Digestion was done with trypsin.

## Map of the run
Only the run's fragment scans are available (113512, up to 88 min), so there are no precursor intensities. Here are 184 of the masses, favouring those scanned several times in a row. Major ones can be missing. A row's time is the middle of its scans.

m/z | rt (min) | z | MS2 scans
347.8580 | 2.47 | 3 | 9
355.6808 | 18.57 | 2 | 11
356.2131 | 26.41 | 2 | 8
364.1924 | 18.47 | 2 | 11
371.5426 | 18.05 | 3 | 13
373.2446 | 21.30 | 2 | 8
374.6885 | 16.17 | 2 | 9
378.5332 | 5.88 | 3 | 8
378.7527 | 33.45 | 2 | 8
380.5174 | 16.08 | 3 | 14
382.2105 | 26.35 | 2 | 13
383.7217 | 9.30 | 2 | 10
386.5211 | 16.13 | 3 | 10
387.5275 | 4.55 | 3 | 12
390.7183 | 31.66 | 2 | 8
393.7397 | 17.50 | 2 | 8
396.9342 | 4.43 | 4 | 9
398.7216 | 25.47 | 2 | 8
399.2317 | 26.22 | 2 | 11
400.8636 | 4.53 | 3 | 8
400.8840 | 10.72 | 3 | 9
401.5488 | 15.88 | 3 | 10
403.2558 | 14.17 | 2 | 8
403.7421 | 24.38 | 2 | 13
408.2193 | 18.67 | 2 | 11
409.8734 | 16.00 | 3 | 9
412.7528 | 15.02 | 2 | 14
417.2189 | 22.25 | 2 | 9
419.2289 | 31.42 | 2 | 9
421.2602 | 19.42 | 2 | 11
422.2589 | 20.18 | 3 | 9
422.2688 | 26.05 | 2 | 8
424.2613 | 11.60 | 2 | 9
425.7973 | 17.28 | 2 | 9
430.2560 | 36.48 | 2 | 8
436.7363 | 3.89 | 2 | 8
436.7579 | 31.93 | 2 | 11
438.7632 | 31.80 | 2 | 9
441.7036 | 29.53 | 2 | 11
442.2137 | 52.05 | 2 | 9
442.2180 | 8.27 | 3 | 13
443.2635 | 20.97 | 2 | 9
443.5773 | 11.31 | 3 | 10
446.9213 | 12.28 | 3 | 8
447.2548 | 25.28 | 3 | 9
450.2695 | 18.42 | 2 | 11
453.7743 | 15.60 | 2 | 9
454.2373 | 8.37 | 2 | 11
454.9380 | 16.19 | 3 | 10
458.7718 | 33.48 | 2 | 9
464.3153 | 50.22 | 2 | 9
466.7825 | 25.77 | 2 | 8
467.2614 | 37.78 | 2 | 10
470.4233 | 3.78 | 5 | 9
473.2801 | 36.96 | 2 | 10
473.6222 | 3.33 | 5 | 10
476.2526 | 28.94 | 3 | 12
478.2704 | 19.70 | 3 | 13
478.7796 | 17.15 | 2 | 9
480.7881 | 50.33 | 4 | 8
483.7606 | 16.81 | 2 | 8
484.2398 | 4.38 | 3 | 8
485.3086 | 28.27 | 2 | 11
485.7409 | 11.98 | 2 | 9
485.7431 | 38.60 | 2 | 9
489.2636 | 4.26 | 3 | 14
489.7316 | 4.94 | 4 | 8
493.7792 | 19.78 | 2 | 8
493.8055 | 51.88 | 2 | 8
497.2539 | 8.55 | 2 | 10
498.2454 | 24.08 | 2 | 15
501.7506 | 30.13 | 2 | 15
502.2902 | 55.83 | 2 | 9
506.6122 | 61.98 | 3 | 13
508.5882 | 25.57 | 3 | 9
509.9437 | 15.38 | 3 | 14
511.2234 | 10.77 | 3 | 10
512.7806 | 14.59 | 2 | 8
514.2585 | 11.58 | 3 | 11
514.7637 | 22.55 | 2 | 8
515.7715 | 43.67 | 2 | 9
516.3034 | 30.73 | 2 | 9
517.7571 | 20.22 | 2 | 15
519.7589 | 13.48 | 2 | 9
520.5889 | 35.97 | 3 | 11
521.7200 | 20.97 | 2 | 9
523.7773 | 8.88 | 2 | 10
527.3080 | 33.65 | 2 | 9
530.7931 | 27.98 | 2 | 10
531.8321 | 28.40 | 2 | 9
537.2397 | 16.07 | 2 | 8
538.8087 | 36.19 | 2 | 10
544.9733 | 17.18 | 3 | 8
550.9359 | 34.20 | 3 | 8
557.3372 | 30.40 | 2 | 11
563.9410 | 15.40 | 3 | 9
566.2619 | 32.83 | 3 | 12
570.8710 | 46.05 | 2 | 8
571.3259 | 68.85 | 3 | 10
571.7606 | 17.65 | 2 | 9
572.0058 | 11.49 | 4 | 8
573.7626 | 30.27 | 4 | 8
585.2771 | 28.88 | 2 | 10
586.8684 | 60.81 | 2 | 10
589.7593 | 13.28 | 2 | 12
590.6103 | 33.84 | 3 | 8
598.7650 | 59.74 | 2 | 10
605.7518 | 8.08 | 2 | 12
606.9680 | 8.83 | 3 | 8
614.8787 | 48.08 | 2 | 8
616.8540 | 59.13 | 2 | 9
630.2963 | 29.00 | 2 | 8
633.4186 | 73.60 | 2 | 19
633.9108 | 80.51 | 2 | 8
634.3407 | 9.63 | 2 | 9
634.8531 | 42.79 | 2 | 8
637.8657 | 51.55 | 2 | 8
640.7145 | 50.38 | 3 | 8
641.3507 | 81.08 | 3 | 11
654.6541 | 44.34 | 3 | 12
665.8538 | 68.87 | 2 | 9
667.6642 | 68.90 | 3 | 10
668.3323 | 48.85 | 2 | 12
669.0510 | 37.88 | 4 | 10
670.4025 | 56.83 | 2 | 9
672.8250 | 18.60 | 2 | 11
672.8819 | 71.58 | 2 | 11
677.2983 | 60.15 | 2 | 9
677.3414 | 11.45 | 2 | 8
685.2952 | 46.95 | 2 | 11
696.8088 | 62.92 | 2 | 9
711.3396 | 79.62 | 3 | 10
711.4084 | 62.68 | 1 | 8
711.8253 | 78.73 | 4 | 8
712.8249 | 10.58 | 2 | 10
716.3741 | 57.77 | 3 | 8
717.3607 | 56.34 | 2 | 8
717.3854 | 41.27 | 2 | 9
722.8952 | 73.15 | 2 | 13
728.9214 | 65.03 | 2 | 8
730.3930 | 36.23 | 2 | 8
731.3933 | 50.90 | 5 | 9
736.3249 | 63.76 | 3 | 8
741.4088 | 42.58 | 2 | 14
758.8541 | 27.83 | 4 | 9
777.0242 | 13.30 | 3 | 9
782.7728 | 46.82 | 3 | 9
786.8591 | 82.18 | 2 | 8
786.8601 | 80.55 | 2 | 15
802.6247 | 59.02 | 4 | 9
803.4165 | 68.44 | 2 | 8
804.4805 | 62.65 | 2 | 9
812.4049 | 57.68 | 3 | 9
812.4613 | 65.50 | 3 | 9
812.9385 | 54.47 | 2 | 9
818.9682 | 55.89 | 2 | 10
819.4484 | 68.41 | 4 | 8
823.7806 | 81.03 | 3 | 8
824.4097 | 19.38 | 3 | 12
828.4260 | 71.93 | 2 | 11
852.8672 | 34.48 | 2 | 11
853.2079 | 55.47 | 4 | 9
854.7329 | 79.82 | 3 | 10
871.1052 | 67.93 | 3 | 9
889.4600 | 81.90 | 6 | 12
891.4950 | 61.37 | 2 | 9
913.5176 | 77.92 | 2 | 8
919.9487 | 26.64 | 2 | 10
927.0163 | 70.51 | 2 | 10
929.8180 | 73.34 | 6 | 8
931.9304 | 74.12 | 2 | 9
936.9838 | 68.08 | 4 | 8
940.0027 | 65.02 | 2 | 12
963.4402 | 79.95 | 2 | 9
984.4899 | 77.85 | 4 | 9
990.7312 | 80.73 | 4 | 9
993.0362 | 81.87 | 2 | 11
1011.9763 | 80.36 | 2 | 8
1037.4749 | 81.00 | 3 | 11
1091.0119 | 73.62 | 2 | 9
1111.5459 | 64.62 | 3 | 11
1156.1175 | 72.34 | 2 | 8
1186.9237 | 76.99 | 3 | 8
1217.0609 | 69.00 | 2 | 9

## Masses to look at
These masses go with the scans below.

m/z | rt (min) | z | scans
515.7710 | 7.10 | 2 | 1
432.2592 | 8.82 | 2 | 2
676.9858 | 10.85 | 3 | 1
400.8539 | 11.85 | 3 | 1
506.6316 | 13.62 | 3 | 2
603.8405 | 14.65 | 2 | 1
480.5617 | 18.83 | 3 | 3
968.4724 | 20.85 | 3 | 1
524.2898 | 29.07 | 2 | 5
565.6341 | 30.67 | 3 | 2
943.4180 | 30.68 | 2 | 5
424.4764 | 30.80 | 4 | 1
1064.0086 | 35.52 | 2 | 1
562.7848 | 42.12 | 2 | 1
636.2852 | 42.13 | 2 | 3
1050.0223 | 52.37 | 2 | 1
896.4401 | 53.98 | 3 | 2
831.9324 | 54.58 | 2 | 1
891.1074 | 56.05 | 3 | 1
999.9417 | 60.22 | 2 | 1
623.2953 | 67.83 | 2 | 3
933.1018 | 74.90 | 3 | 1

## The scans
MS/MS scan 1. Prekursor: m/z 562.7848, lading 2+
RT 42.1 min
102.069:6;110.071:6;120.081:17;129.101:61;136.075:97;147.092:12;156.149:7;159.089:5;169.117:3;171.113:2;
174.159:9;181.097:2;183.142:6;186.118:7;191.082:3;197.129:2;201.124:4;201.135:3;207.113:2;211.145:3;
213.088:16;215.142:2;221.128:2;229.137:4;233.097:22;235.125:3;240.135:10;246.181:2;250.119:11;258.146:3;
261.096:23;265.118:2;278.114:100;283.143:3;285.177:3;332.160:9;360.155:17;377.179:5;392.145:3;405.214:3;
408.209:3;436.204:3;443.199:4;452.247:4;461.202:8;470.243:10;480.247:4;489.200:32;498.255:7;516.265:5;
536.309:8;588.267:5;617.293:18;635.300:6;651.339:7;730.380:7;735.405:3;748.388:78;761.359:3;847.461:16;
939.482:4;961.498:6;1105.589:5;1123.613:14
Peptide candidates: unidentified

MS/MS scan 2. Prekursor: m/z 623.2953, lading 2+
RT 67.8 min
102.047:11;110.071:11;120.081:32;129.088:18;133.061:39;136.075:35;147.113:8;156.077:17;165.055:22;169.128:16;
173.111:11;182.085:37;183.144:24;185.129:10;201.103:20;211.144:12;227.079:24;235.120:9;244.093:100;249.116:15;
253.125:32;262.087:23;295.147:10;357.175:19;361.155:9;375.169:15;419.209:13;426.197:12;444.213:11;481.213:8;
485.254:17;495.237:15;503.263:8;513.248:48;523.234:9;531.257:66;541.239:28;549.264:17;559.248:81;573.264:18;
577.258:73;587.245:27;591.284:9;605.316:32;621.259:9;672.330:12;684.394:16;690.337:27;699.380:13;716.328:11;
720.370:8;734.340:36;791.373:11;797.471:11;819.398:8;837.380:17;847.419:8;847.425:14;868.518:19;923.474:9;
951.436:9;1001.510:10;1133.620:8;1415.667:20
Peptide candidates:
  DQLSFVM[Oxidation]NLY, probability 99%
Labelled peaks: 120.08 = Imm-F, 136.08 = Imm-Y, 244.09 = b2, 357.18 = b3, 361.16 = int. VM[Oxidation]N, 375.17 = int. M[Oxidation]NL, 426.20 = b4-H2O, 444.21 = b4, 481.21 = int. SFVM[Oxidation], 573.26 = b5-H2O, 591.28 = b5, 672.33 = b6-H2O, 690.34 = b6, 837.38 = b7, 951.44 = b8

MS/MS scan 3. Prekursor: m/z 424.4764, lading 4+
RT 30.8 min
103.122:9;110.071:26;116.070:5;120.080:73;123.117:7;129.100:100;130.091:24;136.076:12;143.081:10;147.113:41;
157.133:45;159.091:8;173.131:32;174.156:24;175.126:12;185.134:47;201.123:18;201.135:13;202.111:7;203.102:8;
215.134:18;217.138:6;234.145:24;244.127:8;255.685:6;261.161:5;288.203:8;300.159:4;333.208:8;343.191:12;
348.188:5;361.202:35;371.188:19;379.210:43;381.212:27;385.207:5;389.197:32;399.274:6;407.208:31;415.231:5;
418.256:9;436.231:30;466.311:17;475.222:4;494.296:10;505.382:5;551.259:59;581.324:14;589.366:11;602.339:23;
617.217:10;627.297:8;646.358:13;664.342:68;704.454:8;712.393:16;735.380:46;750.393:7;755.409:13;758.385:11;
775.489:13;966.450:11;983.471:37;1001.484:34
Peptide candidates:
  EIHHQLQDLSLFSK, probability 99%
Labelled peaks: 110.07 = Imm-H, 120.08 = Imm-F, 147.11 = y1, 234.15 = y2, 371.19 = b6-NH3^2, 379.21 = int. HQL, 381.21 = y3, 494.30 = y4, 581.32 = y5, 627.30 = b5-H2O, 758.39 = b6, 983.47 = b8-H2O, 1001.48 = b8

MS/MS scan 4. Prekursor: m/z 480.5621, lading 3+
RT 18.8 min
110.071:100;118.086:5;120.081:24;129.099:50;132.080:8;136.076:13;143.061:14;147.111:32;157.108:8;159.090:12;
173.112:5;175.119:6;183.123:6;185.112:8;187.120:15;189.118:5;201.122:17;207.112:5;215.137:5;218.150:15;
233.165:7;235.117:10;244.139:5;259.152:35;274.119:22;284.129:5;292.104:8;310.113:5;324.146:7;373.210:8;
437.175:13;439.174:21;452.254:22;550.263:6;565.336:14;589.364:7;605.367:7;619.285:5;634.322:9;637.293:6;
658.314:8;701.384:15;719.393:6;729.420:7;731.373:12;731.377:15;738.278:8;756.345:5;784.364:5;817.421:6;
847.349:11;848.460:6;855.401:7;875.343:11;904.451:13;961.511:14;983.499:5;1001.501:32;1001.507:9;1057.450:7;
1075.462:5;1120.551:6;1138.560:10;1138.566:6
Peptide candidates:
  DWHPSDHISFAK, probability 99%
Labelled peaks: 110.07 = Imm-H, 120.08 = Imm-F, 147.11 = y1, 159.09 = Imm-W, 201.12 = y2-NH3, 218.15 = y2, 235.12 = int. HP, 274.12 = a2, 324.15 = int. WH, 439.17 = b3, 452.25 = y4, 550.26 = int. PSDHI, 565.34 = y5, 637.29 = int. PSDHIS, 738.28 = b6, 817.42 = y7, 847.35 = a7, 875.34 = b7, 904.45 = y8, 983.50 = y9-H2O, 1001.51 = y9, 1057.45 = b9-H2O, 1075.46 = b9, 1120.55 = y10-H2O, 1138.57 = y10

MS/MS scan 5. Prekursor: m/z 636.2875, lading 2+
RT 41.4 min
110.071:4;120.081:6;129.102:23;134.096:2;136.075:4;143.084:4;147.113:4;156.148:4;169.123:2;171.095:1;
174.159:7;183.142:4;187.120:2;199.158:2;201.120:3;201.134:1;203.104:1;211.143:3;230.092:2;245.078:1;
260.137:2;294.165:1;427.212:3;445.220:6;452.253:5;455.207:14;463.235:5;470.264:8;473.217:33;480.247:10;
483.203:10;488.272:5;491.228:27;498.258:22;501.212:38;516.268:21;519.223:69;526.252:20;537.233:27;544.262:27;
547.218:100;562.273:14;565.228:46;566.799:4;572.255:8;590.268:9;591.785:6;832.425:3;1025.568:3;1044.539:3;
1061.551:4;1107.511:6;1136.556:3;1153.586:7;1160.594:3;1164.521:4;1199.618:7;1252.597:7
Peptide candidates: no confident match

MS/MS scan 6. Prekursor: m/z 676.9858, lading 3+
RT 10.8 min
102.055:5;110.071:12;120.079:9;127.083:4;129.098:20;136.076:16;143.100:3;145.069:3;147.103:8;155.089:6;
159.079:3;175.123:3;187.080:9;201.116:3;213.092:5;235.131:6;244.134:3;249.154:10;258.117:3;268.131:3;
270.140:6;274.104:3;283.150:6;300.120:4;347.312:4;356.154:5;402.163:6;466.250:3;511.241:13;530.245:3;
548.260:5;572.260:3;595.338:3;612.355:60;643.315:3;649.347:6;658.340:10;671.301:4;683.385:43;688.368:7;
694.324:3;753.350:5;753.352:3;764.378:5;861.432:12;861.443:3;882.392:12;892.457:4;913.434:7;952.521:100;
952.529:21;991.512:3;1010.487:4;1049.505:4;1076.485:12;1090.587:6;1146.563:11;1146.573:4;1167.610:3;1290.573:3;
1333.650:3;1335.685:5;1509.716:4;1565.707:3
Peptide candidates:
  YFHAPHEPTSPDSLAGSSK isolated at M+1, probability 90%
Labelled peaks: 102.06 = Imm-E, 110.07 = Imm-H, 120.08 = Imm-F, 136.08 = Imm-Y, 649.35 = y7, 753.35 = b6, 764.38 = y8, 861.43 = y9, 882.39 = b7, 1049.51 = y11, 1146.56 = y12, 1509.72 = y15

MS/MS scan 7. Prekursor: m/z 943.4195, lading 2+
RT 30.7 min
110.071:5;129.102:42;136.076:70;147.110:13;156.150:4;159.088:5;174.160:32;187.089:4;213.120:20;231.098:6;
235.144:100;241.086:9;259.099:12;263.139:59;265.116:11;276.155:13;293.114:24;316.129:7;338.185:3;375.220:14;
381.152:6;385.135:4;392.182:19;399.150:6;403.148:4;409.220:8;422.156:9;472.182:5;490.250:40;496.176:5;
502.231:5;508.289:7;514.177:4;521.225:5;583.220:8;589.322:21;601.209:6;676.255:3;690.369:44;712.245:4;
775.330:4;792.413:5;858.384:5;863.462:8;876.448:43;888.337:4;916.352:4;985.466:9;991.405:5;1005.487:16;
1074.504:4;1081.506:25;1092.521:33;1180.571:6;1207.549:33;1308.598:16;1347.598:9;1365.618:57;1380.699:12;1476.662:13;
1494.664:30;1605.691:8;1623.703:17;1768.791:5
Peptide candidates:
  VYEEGTDSEWTVDVEK, probability 99%
Labelled peaks: 129.10 = y1-H2O, 136.08 = Imm-Y, 235.14 = a2, 263.14 = b2, 265.12 = int. YE-CO, 276.16 = y2, 293.11 = int. YE, 316.13 = int. EW, 375.22 = y3, 392.18 = b3, 403.15 = int. EGTD, 422.16 = int. YEE, 490.25 = y4, 502.23 = int. WTVD, 521.23 = b4, 589.32 = y5, 690.37 = y6, 876.45 = y7, 1005.49 = y8, 1074.50 = y9-H2O, 1092.52 = y9, 1207.55 = y10, 1308.60 = y11, 1347.60 = y12-H2O, 1365.62 = y12, 1476.66 = y13-H2O, 1494.66 = y13, 1605.69 = y14-H2O, 1623.70 = y14

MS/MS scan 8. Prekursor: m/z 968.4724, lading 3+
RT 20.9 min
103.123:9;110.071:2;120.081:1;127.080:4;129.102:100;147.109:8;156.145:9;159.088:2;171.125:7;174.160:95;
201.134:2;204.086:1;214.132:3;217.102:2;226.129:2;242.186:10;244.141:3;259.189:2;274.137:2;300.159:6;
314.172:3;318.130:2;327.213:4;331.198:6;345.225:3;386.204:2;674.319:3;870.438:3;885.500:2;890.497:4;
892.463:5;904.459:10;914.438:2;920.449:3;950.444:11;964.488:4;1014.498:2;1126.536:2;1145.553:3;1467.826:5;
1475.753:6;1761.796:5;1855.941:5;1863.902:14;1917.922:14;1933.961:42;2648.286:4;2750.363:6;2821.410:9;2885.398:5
Peptide candidates: not identified

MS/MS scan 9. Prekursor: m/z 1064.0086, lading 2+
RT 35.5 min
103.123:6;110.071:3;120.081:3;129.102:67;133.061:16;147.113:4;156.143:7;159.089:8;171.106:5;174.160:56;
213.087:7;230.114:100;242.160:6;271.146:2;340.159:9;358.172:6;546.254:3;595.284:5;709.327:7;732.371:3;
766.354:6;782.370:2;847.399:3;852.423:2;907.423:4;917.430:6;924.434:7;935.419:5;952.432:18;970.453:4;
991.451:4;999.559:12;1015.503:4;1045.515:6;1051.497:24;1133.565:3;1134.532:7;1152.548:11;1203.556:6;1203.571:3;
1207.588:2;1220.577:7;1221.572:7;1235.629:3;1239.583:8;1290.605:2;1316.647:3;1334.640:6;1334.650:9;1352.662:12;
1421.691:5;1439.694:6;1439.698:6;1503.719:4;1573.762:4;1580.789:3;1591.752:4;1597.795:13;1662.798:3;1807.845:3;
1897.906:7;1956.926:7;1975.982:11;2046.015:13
Peptide candidates:
  GTLEGHNGWVTSLSTSAAQPN, probability 99%
Labelled peaks: 110.07 = Imm-H, 133.06 = y1, 213.09 = y2-NH3, 230.11 = y2, 340.16 = y3-H2O, 358.17 = y3, 595.28 = b6, 709.33 = b7, 766.35 = b8, 924.43 = a9, 952.43 = b9, 1051.50 = b10, 1134.53 = b11-H2O, 1152.55 = b11, 1221.57 = b12-H2O, 1239.58 = b12, 1334.65 = b13-H2O, 1352.66 = b13, 1421.69 = b14-H2O, 1439.69 = b14, 1897.91 = b19

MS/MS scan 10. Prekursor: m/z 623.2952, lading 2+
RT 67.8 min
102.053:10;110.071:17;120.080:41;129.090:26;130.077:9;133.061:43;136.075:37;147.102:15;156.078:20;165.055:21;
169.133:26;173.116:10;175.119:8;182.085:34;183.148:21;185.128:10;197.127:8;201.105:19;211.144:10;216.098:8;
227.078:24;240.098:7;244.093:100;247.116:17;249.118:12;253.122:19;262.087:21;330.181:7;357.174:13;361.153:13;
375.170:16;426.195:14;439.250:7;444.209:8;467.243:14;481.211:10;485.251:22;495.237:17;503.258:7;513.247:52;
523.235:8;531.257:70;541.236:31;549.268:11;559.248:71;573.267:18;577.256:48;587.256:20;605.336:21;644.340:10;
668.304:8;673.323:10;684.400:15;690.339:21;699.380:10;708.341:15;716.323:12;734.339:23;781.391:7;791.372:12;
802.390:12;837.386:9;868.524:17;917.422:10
Same precursor as scan 2 and at about the same time. Recurring here: that scan's b2, b3, b4, b6 and b7.
Peptide candidates:
  DQLSFVM[Oxidation]NLY, probability 99%
Labelled peaks: 120.08 = Imm-F, 136.08 = Imm-Y, 216.10 = a2, 244.09 = b2, 357.17 = b3, 361.15 = int. VM[Oxidation]N, 375.17 = int. M[Oxidation]NL, 426.20 = b4-H2O, 444.21 = b4, 481.21 = int. SFVM[Oxidation], 573.27 = b5-H2O, 673.32 = b6-NH3, 690.34 = b6, 802.39 = y6, 837.39 = b7

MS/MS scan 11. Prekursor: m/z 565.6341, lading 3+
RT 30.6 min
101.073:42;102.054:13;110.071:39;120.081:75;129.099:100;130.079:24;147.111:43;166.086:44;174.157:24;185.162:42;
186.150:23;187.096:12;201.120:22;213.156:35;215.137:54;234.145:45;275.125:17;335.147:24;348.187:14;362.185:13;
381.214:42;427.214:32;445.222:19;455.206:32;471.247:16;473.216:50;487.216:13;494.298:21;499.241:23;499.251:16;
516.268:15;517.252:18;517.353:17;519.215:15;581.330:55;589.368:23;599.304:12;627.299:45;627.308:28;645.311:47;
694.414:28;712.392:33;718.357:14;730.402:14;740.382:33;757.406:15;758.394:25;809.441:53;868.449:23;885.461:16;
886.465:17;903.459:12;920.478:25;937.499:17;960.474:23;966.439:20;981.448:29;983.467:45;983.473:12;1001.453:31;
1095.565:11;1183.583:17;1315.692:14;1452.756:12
Same neutral mass as scan 3, in a different charge state and at about the same time. Recurring here: scan 3's b6, y1, y2, y3, y4 and y5.
Peptide candidates:
  EIHHQLQDLSLFSK, probability 99%
Labelled peaks: 102.05 = a1, 110.07 = Imm-H, 120.08 = Imm-F, 147.11 = y1, 215.14 = a2, 234.15 = y2, 275.13 = int. HH, 362.19 = b3-H2O, 381.21 = y3, 494.30 = y4, 499.24 = b4-H2O, 516.27 = int. IHHQ, 517.25 = b4, 581.33 = y5, 627.30 = b5-H2O, 645.31 = b5, 694.41 = y6, 730.40 = a6, 740.38 = b6-H2O, 758.39 = b6, 809.44 = y7, 868.45 = b7-H2O, 920.48 = y8-NH3, 937.50 = y8, 983.47 = b8-H2O, 1183.58 = b10-H2O, 1315.69 = y11, 1452.76 = y12

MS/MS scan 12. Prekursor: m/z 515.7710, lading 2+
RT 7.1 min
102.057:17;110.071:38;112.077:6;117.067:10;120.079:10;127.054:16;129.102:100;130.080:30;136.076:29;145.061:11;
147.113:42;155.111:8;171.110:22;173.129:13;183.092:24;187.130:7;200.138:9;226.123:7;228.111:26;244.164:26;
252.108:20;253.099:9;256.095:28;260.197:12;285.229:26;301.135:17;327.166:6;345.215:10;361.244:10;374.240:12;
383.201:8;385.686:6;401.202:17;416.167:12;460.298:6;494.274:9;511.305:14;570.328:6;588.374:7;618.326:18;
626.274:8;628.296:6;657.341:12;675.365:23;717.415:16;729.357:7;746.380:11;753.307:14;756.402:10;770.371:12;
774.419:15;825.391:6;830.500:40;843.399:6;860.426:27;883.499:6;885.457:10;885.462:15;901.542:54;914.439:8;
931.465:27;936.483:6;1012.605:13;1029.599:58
Peptide candidates:
  VANQSWTPK, probability 99%
Labelled peaks: 129.10 = y1-H2O, 147.11 = y1, 171.11 = b2, 244.16 = y2, 345.22 = y3, 618.33 = y5, 729.36 = y6-NH3, 746.38 = y6, 843.40 = y7-NH3, 860.43 = y7, 914.44 = y8-NH3, 931.47 = y8
Likely also present: KALEQVTLK, 2+, precursor 515.32. Ions: 200.14 = b2, 260.20 = y2, 361.24 = y3, 570.33 = b5, 588.37 = y5, 717.42 = y6, 830.50 = y7

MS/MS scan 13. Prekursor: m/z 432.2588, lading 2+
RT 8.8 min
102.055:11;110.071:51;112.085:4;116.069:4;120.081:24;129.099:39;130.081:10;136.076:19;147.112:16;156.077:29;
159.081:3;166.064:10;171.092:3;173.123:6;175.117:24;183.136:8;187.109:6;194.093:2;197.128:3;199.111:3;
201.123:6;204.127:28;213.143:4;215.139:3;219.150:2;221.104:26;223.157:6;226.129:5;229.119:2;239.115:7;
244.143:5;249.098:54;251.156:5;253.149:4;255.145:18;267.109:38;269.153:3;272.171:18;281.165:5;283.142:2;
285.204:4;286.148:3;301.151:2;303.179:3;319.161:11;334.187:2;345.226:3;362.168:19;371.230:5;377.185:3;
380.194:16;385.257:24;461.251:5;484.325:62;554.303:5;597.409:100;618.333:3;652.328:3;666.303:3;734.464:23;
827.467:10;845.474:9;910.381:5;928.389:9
Peptide candidates:
  EHLVLPR, probability 99%
Labelled peaks: 102.06 = a1, 110.07 = Imm-H, 175.12 = y1, 239.12 = a2, 249.10 = b2-H2O, 255.15 = y2-NH3, 267.11 = b2, 272.17 = y2, 380.19 = b3, 385.26 = y3, 461.25 = b4-H2O, 484.33 = y4, 597.41 = y5, 734.46 = y6

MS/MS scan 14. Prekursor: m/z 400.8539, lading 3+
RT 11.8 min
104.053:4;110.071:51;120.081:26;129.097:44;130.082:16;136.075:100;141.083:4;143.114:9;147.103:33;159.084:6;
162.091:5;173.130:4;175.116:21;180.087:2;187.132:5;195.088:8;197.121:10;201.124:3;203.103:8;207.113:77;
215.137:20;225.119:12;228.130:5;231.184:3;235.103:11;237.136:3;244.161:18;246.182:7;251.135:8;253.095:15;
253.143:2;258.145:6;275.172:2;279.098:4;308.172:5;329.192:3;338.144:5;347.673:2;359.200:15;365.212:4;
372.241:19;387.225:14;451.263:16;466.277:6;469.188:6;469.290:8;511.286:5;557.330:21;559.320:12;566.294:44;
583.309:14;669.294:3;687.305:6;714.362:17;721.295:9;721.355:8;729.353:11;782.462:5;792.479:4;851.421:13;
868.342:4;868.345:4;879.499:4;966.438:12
Peptide candidates:
  SFDHMAEHVK, probability 95%
Labelled peaks: 104.05 = Imm-M, 110.07 = Imm-H, 120.08 = Imm-F, 207.11 = a2, 235.10 = b2, 246.18 = y2, 338.14 = int. AEH, 469.19 = b4-H2O, 566.29 = y5-NH3, 583.31 = y5, 714.36 = y6, 851.42 = y7, 966.44 = y8

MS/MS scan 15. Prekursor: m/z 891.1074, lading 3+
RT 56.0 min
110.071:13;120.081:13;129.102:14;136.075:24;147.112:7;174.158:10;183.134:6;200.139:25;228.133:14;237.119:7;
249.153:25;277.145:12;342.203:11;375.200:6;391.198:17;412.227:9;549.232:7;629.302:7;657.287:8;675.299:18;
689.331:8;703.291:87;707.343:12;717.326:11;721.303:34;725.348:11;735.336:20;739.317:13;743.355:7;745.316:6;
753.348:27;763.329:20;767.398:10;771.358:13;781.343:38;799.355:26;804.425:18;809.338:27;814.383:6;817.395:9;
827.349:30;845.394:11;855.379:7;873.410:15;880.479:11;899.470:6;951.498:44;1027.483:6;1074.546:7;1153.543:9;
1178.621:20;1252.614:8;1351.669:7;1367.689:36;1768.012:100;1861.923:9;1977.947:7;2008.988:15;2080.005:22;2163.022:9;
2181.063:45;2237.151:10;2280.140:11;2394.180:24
Peptide candidates:
  IYNVTAFLDEHPGGPEYLLEHAGK isolated at M+1, probability 85%
Labelled peaks: 110.07 = Imm-H, 120.08 = Imm-F, 129.10 = y1-H2O, 136.08 = Imm-Y, 147.11 = y1, 391.20 = b3, 412.23 = y4, 817.40 = y15^2, 1252.61 = y12-H2O, 1367.69 = y13, 1861.92 = y17, 2008.99 = y18, 2080.01 = y19, 2163.02 = y20-H2O, 2181.06 = y20, 2280.14 = y21, 2394.18 = y22

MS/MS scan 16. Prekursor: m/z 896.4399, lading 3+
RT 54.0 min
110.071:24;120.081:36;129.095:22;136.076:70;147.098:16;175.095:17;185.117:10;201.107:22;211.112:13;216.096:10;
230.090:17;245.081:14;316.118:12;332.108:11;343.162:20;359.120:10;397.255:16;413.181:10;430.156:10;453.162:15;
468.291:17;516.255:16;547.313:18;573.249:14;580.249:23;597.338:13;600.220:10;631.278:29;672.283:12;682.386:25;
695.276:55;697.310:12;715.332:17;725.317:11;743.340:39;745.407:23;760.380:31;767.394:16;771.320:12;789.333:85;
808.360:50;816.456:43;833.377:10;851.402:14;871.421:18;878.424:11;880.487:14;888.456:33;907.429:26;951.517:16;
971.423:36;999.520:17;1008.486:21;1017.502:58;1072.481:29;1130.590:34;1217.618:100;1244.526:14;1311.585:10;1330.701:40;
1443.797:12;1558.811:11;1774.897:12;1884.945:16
Peptide candidates:
  LNDEAELQSEDLLSLEQYEAHLK, probability 99%
Labelled peaks: 110.07 = Imm-H, 136.08 = Imm-Y, 211.11 = b2-NH3, 332.11 = int. SED, 343.16 = b3, 359.12 = int. NDE, 397.26 = y3, 430.16 = int. NDEA, 468.29 = y4, 597.34 = y5, 672.28 = b6, 871.42 = y7-NH3, 888.46 = y7, 999.52 = y17-H2O^2, 1017.50 = y8, 1130.59 = y9, 1217.62 = y10, 1244.53 = b11, 1330.70 = y11, 1443.80 = y12, 1558.81 = y13, 1774.90 = y15, 1884.95 = y16-H2O

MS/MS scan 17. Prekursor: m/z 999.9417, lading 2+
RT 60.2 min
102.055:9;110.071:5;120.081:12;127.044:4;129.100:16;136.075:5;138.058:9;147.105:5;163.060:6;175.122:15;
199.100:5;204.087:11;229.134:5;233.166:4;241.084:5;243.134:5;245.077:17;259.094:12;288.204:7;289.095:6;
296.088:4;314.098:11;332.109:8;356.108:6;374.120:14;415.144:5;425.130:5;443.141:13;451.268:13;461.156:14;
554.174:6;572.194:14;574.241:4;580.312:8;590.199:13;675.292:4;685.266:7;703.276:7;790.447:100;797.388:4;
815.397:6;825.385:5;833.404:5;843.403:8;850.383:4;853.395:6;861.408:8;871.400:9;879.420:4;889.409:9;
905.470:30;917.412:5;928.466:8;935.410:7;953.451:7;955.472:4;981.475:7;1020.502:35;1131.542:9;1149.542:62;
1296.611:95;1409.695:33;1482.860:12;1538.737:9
Peptide candidates:
  ESDEELFEDDPIEYIR, probability 99%
Labelled peaks: 102.06 = a1, 120.08 = Imm-F, 136.08 = Imm-Y, 241.08 = int. EE-H2O, 243.13 = int. EL, 245.08 = int. DE, 259.09 = int. EE, 288.20 = y2, 314.10 = b3-H2O, 332.11 = b3, 356.11 = int. DEE-H2O, 374.12 = int. DEE, 443.14 = b4-H2O, 451.27 = y3, 461.16 = b4, 580.31 = y4, 590.20 = b5, 685.27 = b6-H2O, 703.28 = b6, 790.45 = y6, 825.39 = y13-H2O^2, 905.47 = y7, 1020.50 = y8, 1131.54 = y9-H2O, 1149.54 = y9, 1296.61 = y10, 1409.70 = y11, 1538.74 = y12

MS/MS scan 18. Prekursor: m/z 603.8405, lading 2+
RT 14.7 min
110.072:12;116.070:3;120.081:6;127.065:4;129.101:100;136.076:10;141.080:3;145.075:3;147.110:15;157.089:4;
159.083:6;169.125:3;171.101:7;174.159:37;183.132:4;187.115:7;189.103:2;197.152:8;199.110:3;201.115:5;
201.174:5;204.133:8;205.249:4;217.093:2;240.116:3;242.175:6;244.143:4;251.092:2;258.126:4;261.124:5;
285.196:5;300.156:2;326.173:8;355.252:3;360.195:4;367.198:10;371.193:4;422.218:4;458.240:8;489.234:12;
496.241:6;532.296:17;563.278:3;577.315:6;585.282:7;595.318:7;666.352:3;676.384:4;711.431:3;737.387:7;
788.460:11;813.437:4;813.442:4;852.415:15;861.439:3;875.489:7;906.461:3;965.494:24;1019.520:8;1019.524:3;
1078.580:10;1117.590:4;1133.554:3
Peptide candidates:
  KLIDAAVEYGK, probability 99%
Labelled peaks: 129.10 = y1-H2O, 136.08 = Imm-Y, 147.11 = y1, 204.13 = y2, 300.16 = int. IDA, 360.20 = y7-H2O^2, 367.20 = y3, 371.19 = int. IDAA, 496.24 = y4, 595.32 = y5, 666.35 = y6, 711.43 = b7, 737.39 = y7, 852.42 = y8, 965.49 = y9, 1078.58 = y10

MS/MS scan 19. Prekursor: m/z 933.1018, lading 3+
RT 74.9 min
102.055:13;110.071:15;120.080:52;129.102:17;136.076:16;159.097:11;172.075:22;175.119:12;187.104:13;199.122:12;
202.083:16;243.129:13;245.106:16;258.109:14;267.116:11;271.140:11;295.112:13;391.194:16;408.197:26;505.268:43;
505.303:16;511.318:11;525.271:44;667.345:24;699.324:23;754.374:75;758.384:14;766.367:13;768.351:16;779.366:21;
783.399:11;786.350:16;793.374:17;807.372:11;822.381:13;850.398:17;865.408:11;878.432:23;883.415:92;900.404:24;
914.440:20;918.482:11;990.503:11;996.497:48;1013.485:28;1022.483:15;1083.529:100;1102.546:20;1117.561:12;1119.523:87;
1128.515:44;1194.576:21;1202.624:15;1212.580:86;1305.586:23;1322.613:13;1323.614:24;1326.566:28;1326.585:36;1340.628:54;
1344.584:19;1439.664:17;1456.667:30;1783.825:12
Peptide candidates:
  YHGPPFSNLDESLQESLESYLESR, probability 99%
Labelled peaks: 102.06 = Imm-E, 110.07 = Imm-H, 120.08 = Imm-F, 136.08 = Imm-Y, 175.12 = y1, 202.08 = int. SN, 258.11 = int. QE, 391.19 = y3, 667.35 = y5, 699.32 = b6, 754.37 = y6, 768.35 = b7-H2O, 786.35 = b7, 793.37 = b14^2, 865.41 = y7-H2O, 883.42 = y7, 900.40 = b8, 996.50 = y8, 1013.49 = b9, 1022.48 = b18^2, 1083.53 = y9, 1128.52 = b10, 1194.58 = y10-H2O, 1212.58 = y10, 1322.61 = y11-H2O, 1323.61 = y11-NH3, 1326.57 = b12-H2O, 1340.63 = y11, 1344.58 = b12, 1439.66 = b13-H2O, 1783.83 = b16-H2O

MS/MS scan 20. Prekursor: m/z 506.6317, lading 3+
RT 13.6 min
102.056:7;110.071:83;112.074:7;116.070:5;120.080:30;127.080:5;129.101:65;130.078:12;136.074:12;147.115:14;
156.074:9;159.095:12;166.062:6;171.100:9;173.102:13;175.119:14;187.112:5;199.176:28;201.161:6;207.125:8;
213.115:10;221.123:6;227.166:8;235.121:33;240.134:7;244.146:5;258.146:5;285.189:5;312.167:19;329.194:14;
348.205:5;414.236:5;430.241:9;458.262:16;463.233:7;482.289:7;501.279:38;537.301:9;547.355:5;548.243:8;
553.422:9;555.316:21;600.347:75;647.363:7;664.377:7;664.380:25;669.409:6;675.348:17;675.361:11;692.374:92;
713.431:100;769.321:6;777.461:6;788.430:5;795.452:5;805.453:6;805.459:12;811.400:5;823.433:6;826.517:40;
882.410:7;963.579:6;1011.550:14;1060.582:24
Peptide candidates:
  KETVPHIIVATPGR, probability 99%
Labelled peaks: 102.06 = Imm-E, 110.07 = Imm-H, 175.12 = y1, 207.13 = int. PH-CO, 221.12 = b4-NH3^2, 235.12 = int. PH, 240.13 = b2-H2O, 258.15 = b2, 312.17 = y3-NH3, 329.19 = y3, 348.21 = int. PHI, 430.24 = y4, 458.26 = b4, 482.29 = y9^2, 501.28 = y5, 537.30 = b5-H2O, 555.32 = b5, 600.35 = y6, 664.38 = a6, 675.35 = b6-NH3, 692.37 = b6, 713.43 = y7, 777.46 = a7, 788.43 = b7-NH3, 805.46 = b7, 826.52 = y8, 963.58 = y9

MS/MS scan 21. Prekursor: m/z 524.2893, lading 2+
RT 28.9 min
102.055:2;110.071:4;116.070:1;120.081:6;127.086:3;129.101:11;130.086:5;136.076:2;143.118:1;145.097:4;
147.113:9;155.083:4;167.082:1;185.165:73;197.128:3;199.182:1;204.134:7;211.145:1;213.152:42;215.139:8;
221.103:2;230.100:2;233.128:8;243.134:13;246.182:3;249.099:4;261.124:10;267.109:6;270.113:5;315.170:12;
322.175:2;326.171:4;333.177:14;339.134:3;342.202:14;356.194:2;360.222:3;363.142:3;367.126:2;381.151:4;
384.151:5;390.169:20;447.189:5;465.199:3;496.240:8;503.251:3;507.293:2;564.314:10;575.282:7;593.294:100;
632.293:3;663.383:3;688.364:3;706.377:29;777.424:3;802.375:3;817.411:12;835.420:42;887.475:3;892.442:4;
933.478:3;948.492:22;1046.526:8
Peptide candidates:
  VLELPYEGK, probability 99%
Labelled peaks: 102.06 = Imm-E, 129.10 = y1-H2O, 130.09 = y1-NH3, 136.08 = Imm-Y, 147.11 = y1, 185.17 = a2, 204.13 = y2, 211.15 = int. LP, 215.14 = int. LE-CO, 233.13 = int. PY-CO, 243.13 = int. LE, 261.12 = int. PY, 333.18 = y3, 342.20 = b3, 390.17 = int. PYE, 447.19 = int. PYEG, 496.24 = y4, 503.25 = int. ELPY, 575.28 = y5-H2O, 593.29 = y5, 688.36 = y6-H2O, 706.38 = y6, 817.41 = y7-H2O, 835.42 = y7

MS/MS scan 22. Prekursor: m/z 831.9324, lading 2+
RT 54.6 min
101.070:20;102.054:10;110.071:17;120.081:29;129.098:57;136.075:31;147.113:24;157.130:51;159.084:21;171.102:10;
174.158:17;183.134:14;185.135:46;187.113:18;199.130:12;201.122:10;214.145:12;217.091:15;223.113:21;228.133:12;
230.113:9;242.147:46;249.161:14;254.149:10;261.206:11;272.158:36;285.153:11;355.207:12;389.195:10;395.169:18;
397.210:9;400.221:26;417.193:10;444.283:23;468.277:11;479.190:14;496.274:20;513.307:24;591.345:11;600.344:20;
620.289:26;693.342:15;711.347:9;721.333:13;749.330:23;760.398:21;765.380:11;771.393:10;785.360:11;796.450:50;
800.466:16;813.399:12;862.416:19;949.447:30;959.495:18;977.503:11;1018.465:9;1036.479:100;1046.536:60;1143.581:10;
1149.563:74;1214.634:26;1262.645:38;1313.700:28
Peptide candidates:
  SALQLISSLESEEQK isolated at M+1, probability 99%
Labelled peaks: 101.07 = Imm-Q, 102.05 = Imm-E, 147.11 = y1, 254.15 = b3-H2O, 272.16 = b3, 400.22 = b4, 496.27 = b5-NH3, 513.31 = b5, 620.29 = y5, 749.33 = y6, 862.42 = y7, 949.45 = y8, 1018.47 = y9-H2O, 1036.48 = y9, 1149.56 = y10, 1262.65 = y11

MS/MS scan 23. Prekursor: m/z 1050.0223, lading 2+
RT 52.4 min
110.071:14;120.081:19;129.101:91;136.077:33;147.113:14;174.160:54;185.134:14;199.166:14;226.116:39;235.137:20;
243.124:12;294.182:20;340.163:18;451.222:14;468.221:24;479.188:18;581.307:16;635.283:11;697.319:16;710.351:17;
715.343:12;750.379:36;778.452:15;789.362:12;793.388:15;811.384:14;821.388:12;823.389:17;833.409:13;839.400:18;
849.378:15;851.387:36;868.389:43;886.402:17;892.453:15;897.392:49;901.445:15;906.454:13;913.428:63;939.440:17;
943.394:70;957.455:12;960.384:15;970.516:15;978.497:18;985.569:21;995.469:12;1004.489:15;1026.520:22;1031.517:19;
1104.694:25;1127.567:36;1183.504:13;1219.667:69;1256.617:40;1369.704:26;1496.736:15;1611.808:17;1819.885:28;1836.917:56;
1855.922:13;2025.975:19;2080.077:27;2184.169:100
Peptide candidates:
  YVPQNQLETLYGGNLDFK, probability 99%
Labelled peaks: 120.08 = Imm-F, 129.10 = y1-H2O, 136.08 = Imm-Y, 147.11 = y1, 294.18 = y2, 340.16 = int. PQN, 468.22 = int. PQNQ, 581.31 = int. PQNQL, 710.35 = int. PQNQLE, 750.38 = y7, 913.43 = y8, 1026.52 = y9, 1127.57 = y10, 1256.62 = y11, 1369.70 = y12, 1611.81 = y14, 1819.89 = y16-NH3, 1836.92 = y16

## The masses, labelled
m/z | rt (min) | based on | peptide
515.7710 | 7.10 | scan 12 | VANQSWTPK
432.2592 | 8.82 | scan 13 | EHLVLPR
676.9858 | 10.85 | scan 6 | YFHAPHEPTSPDSLAGSSK isolated at M+1
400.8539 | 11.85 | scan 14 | SFDHMAEHVK
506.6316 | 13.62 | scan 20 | KETVPHIIVATPGR
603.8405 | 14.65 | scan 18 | KLIDAAVEYGK
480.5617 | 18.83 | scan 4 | DWHPSDHISFAK
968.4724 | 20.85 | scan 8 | unknown
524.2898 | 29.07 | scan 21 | VLELPYEGK
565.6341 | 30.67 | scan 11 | EIHHQLQDLSLFSK
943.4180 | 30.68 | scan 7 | VYEEGTDSEWTVDVEK
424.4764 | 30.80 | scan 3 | EIHHQLQDLSLFSK
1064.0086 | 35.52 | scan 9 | GTLEGHNGWVTSLSTSAAQPN
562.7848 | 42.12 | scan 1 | unknown
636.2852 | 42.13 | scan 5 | unknown
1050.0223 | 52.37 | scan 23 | YVPQNQLETLYGGNLDFK
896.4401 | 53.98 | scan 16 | LNDEAELQSEDLLSLEQYEAHLK
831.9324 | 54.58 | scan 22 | SALQLISSLESEEQK isolated at M+1
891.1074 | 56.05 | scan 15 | IYNVTAFLDEHPGGPEYLLEHAGK isolated at M+1
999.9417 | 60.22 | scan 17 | ESDEELFEDDPIEYIR
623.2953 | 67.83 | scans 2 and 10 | DQLSFVM[Oxidation]NLY
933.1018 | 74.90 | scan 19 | YHGPPFSNLDESLQESLESYLESR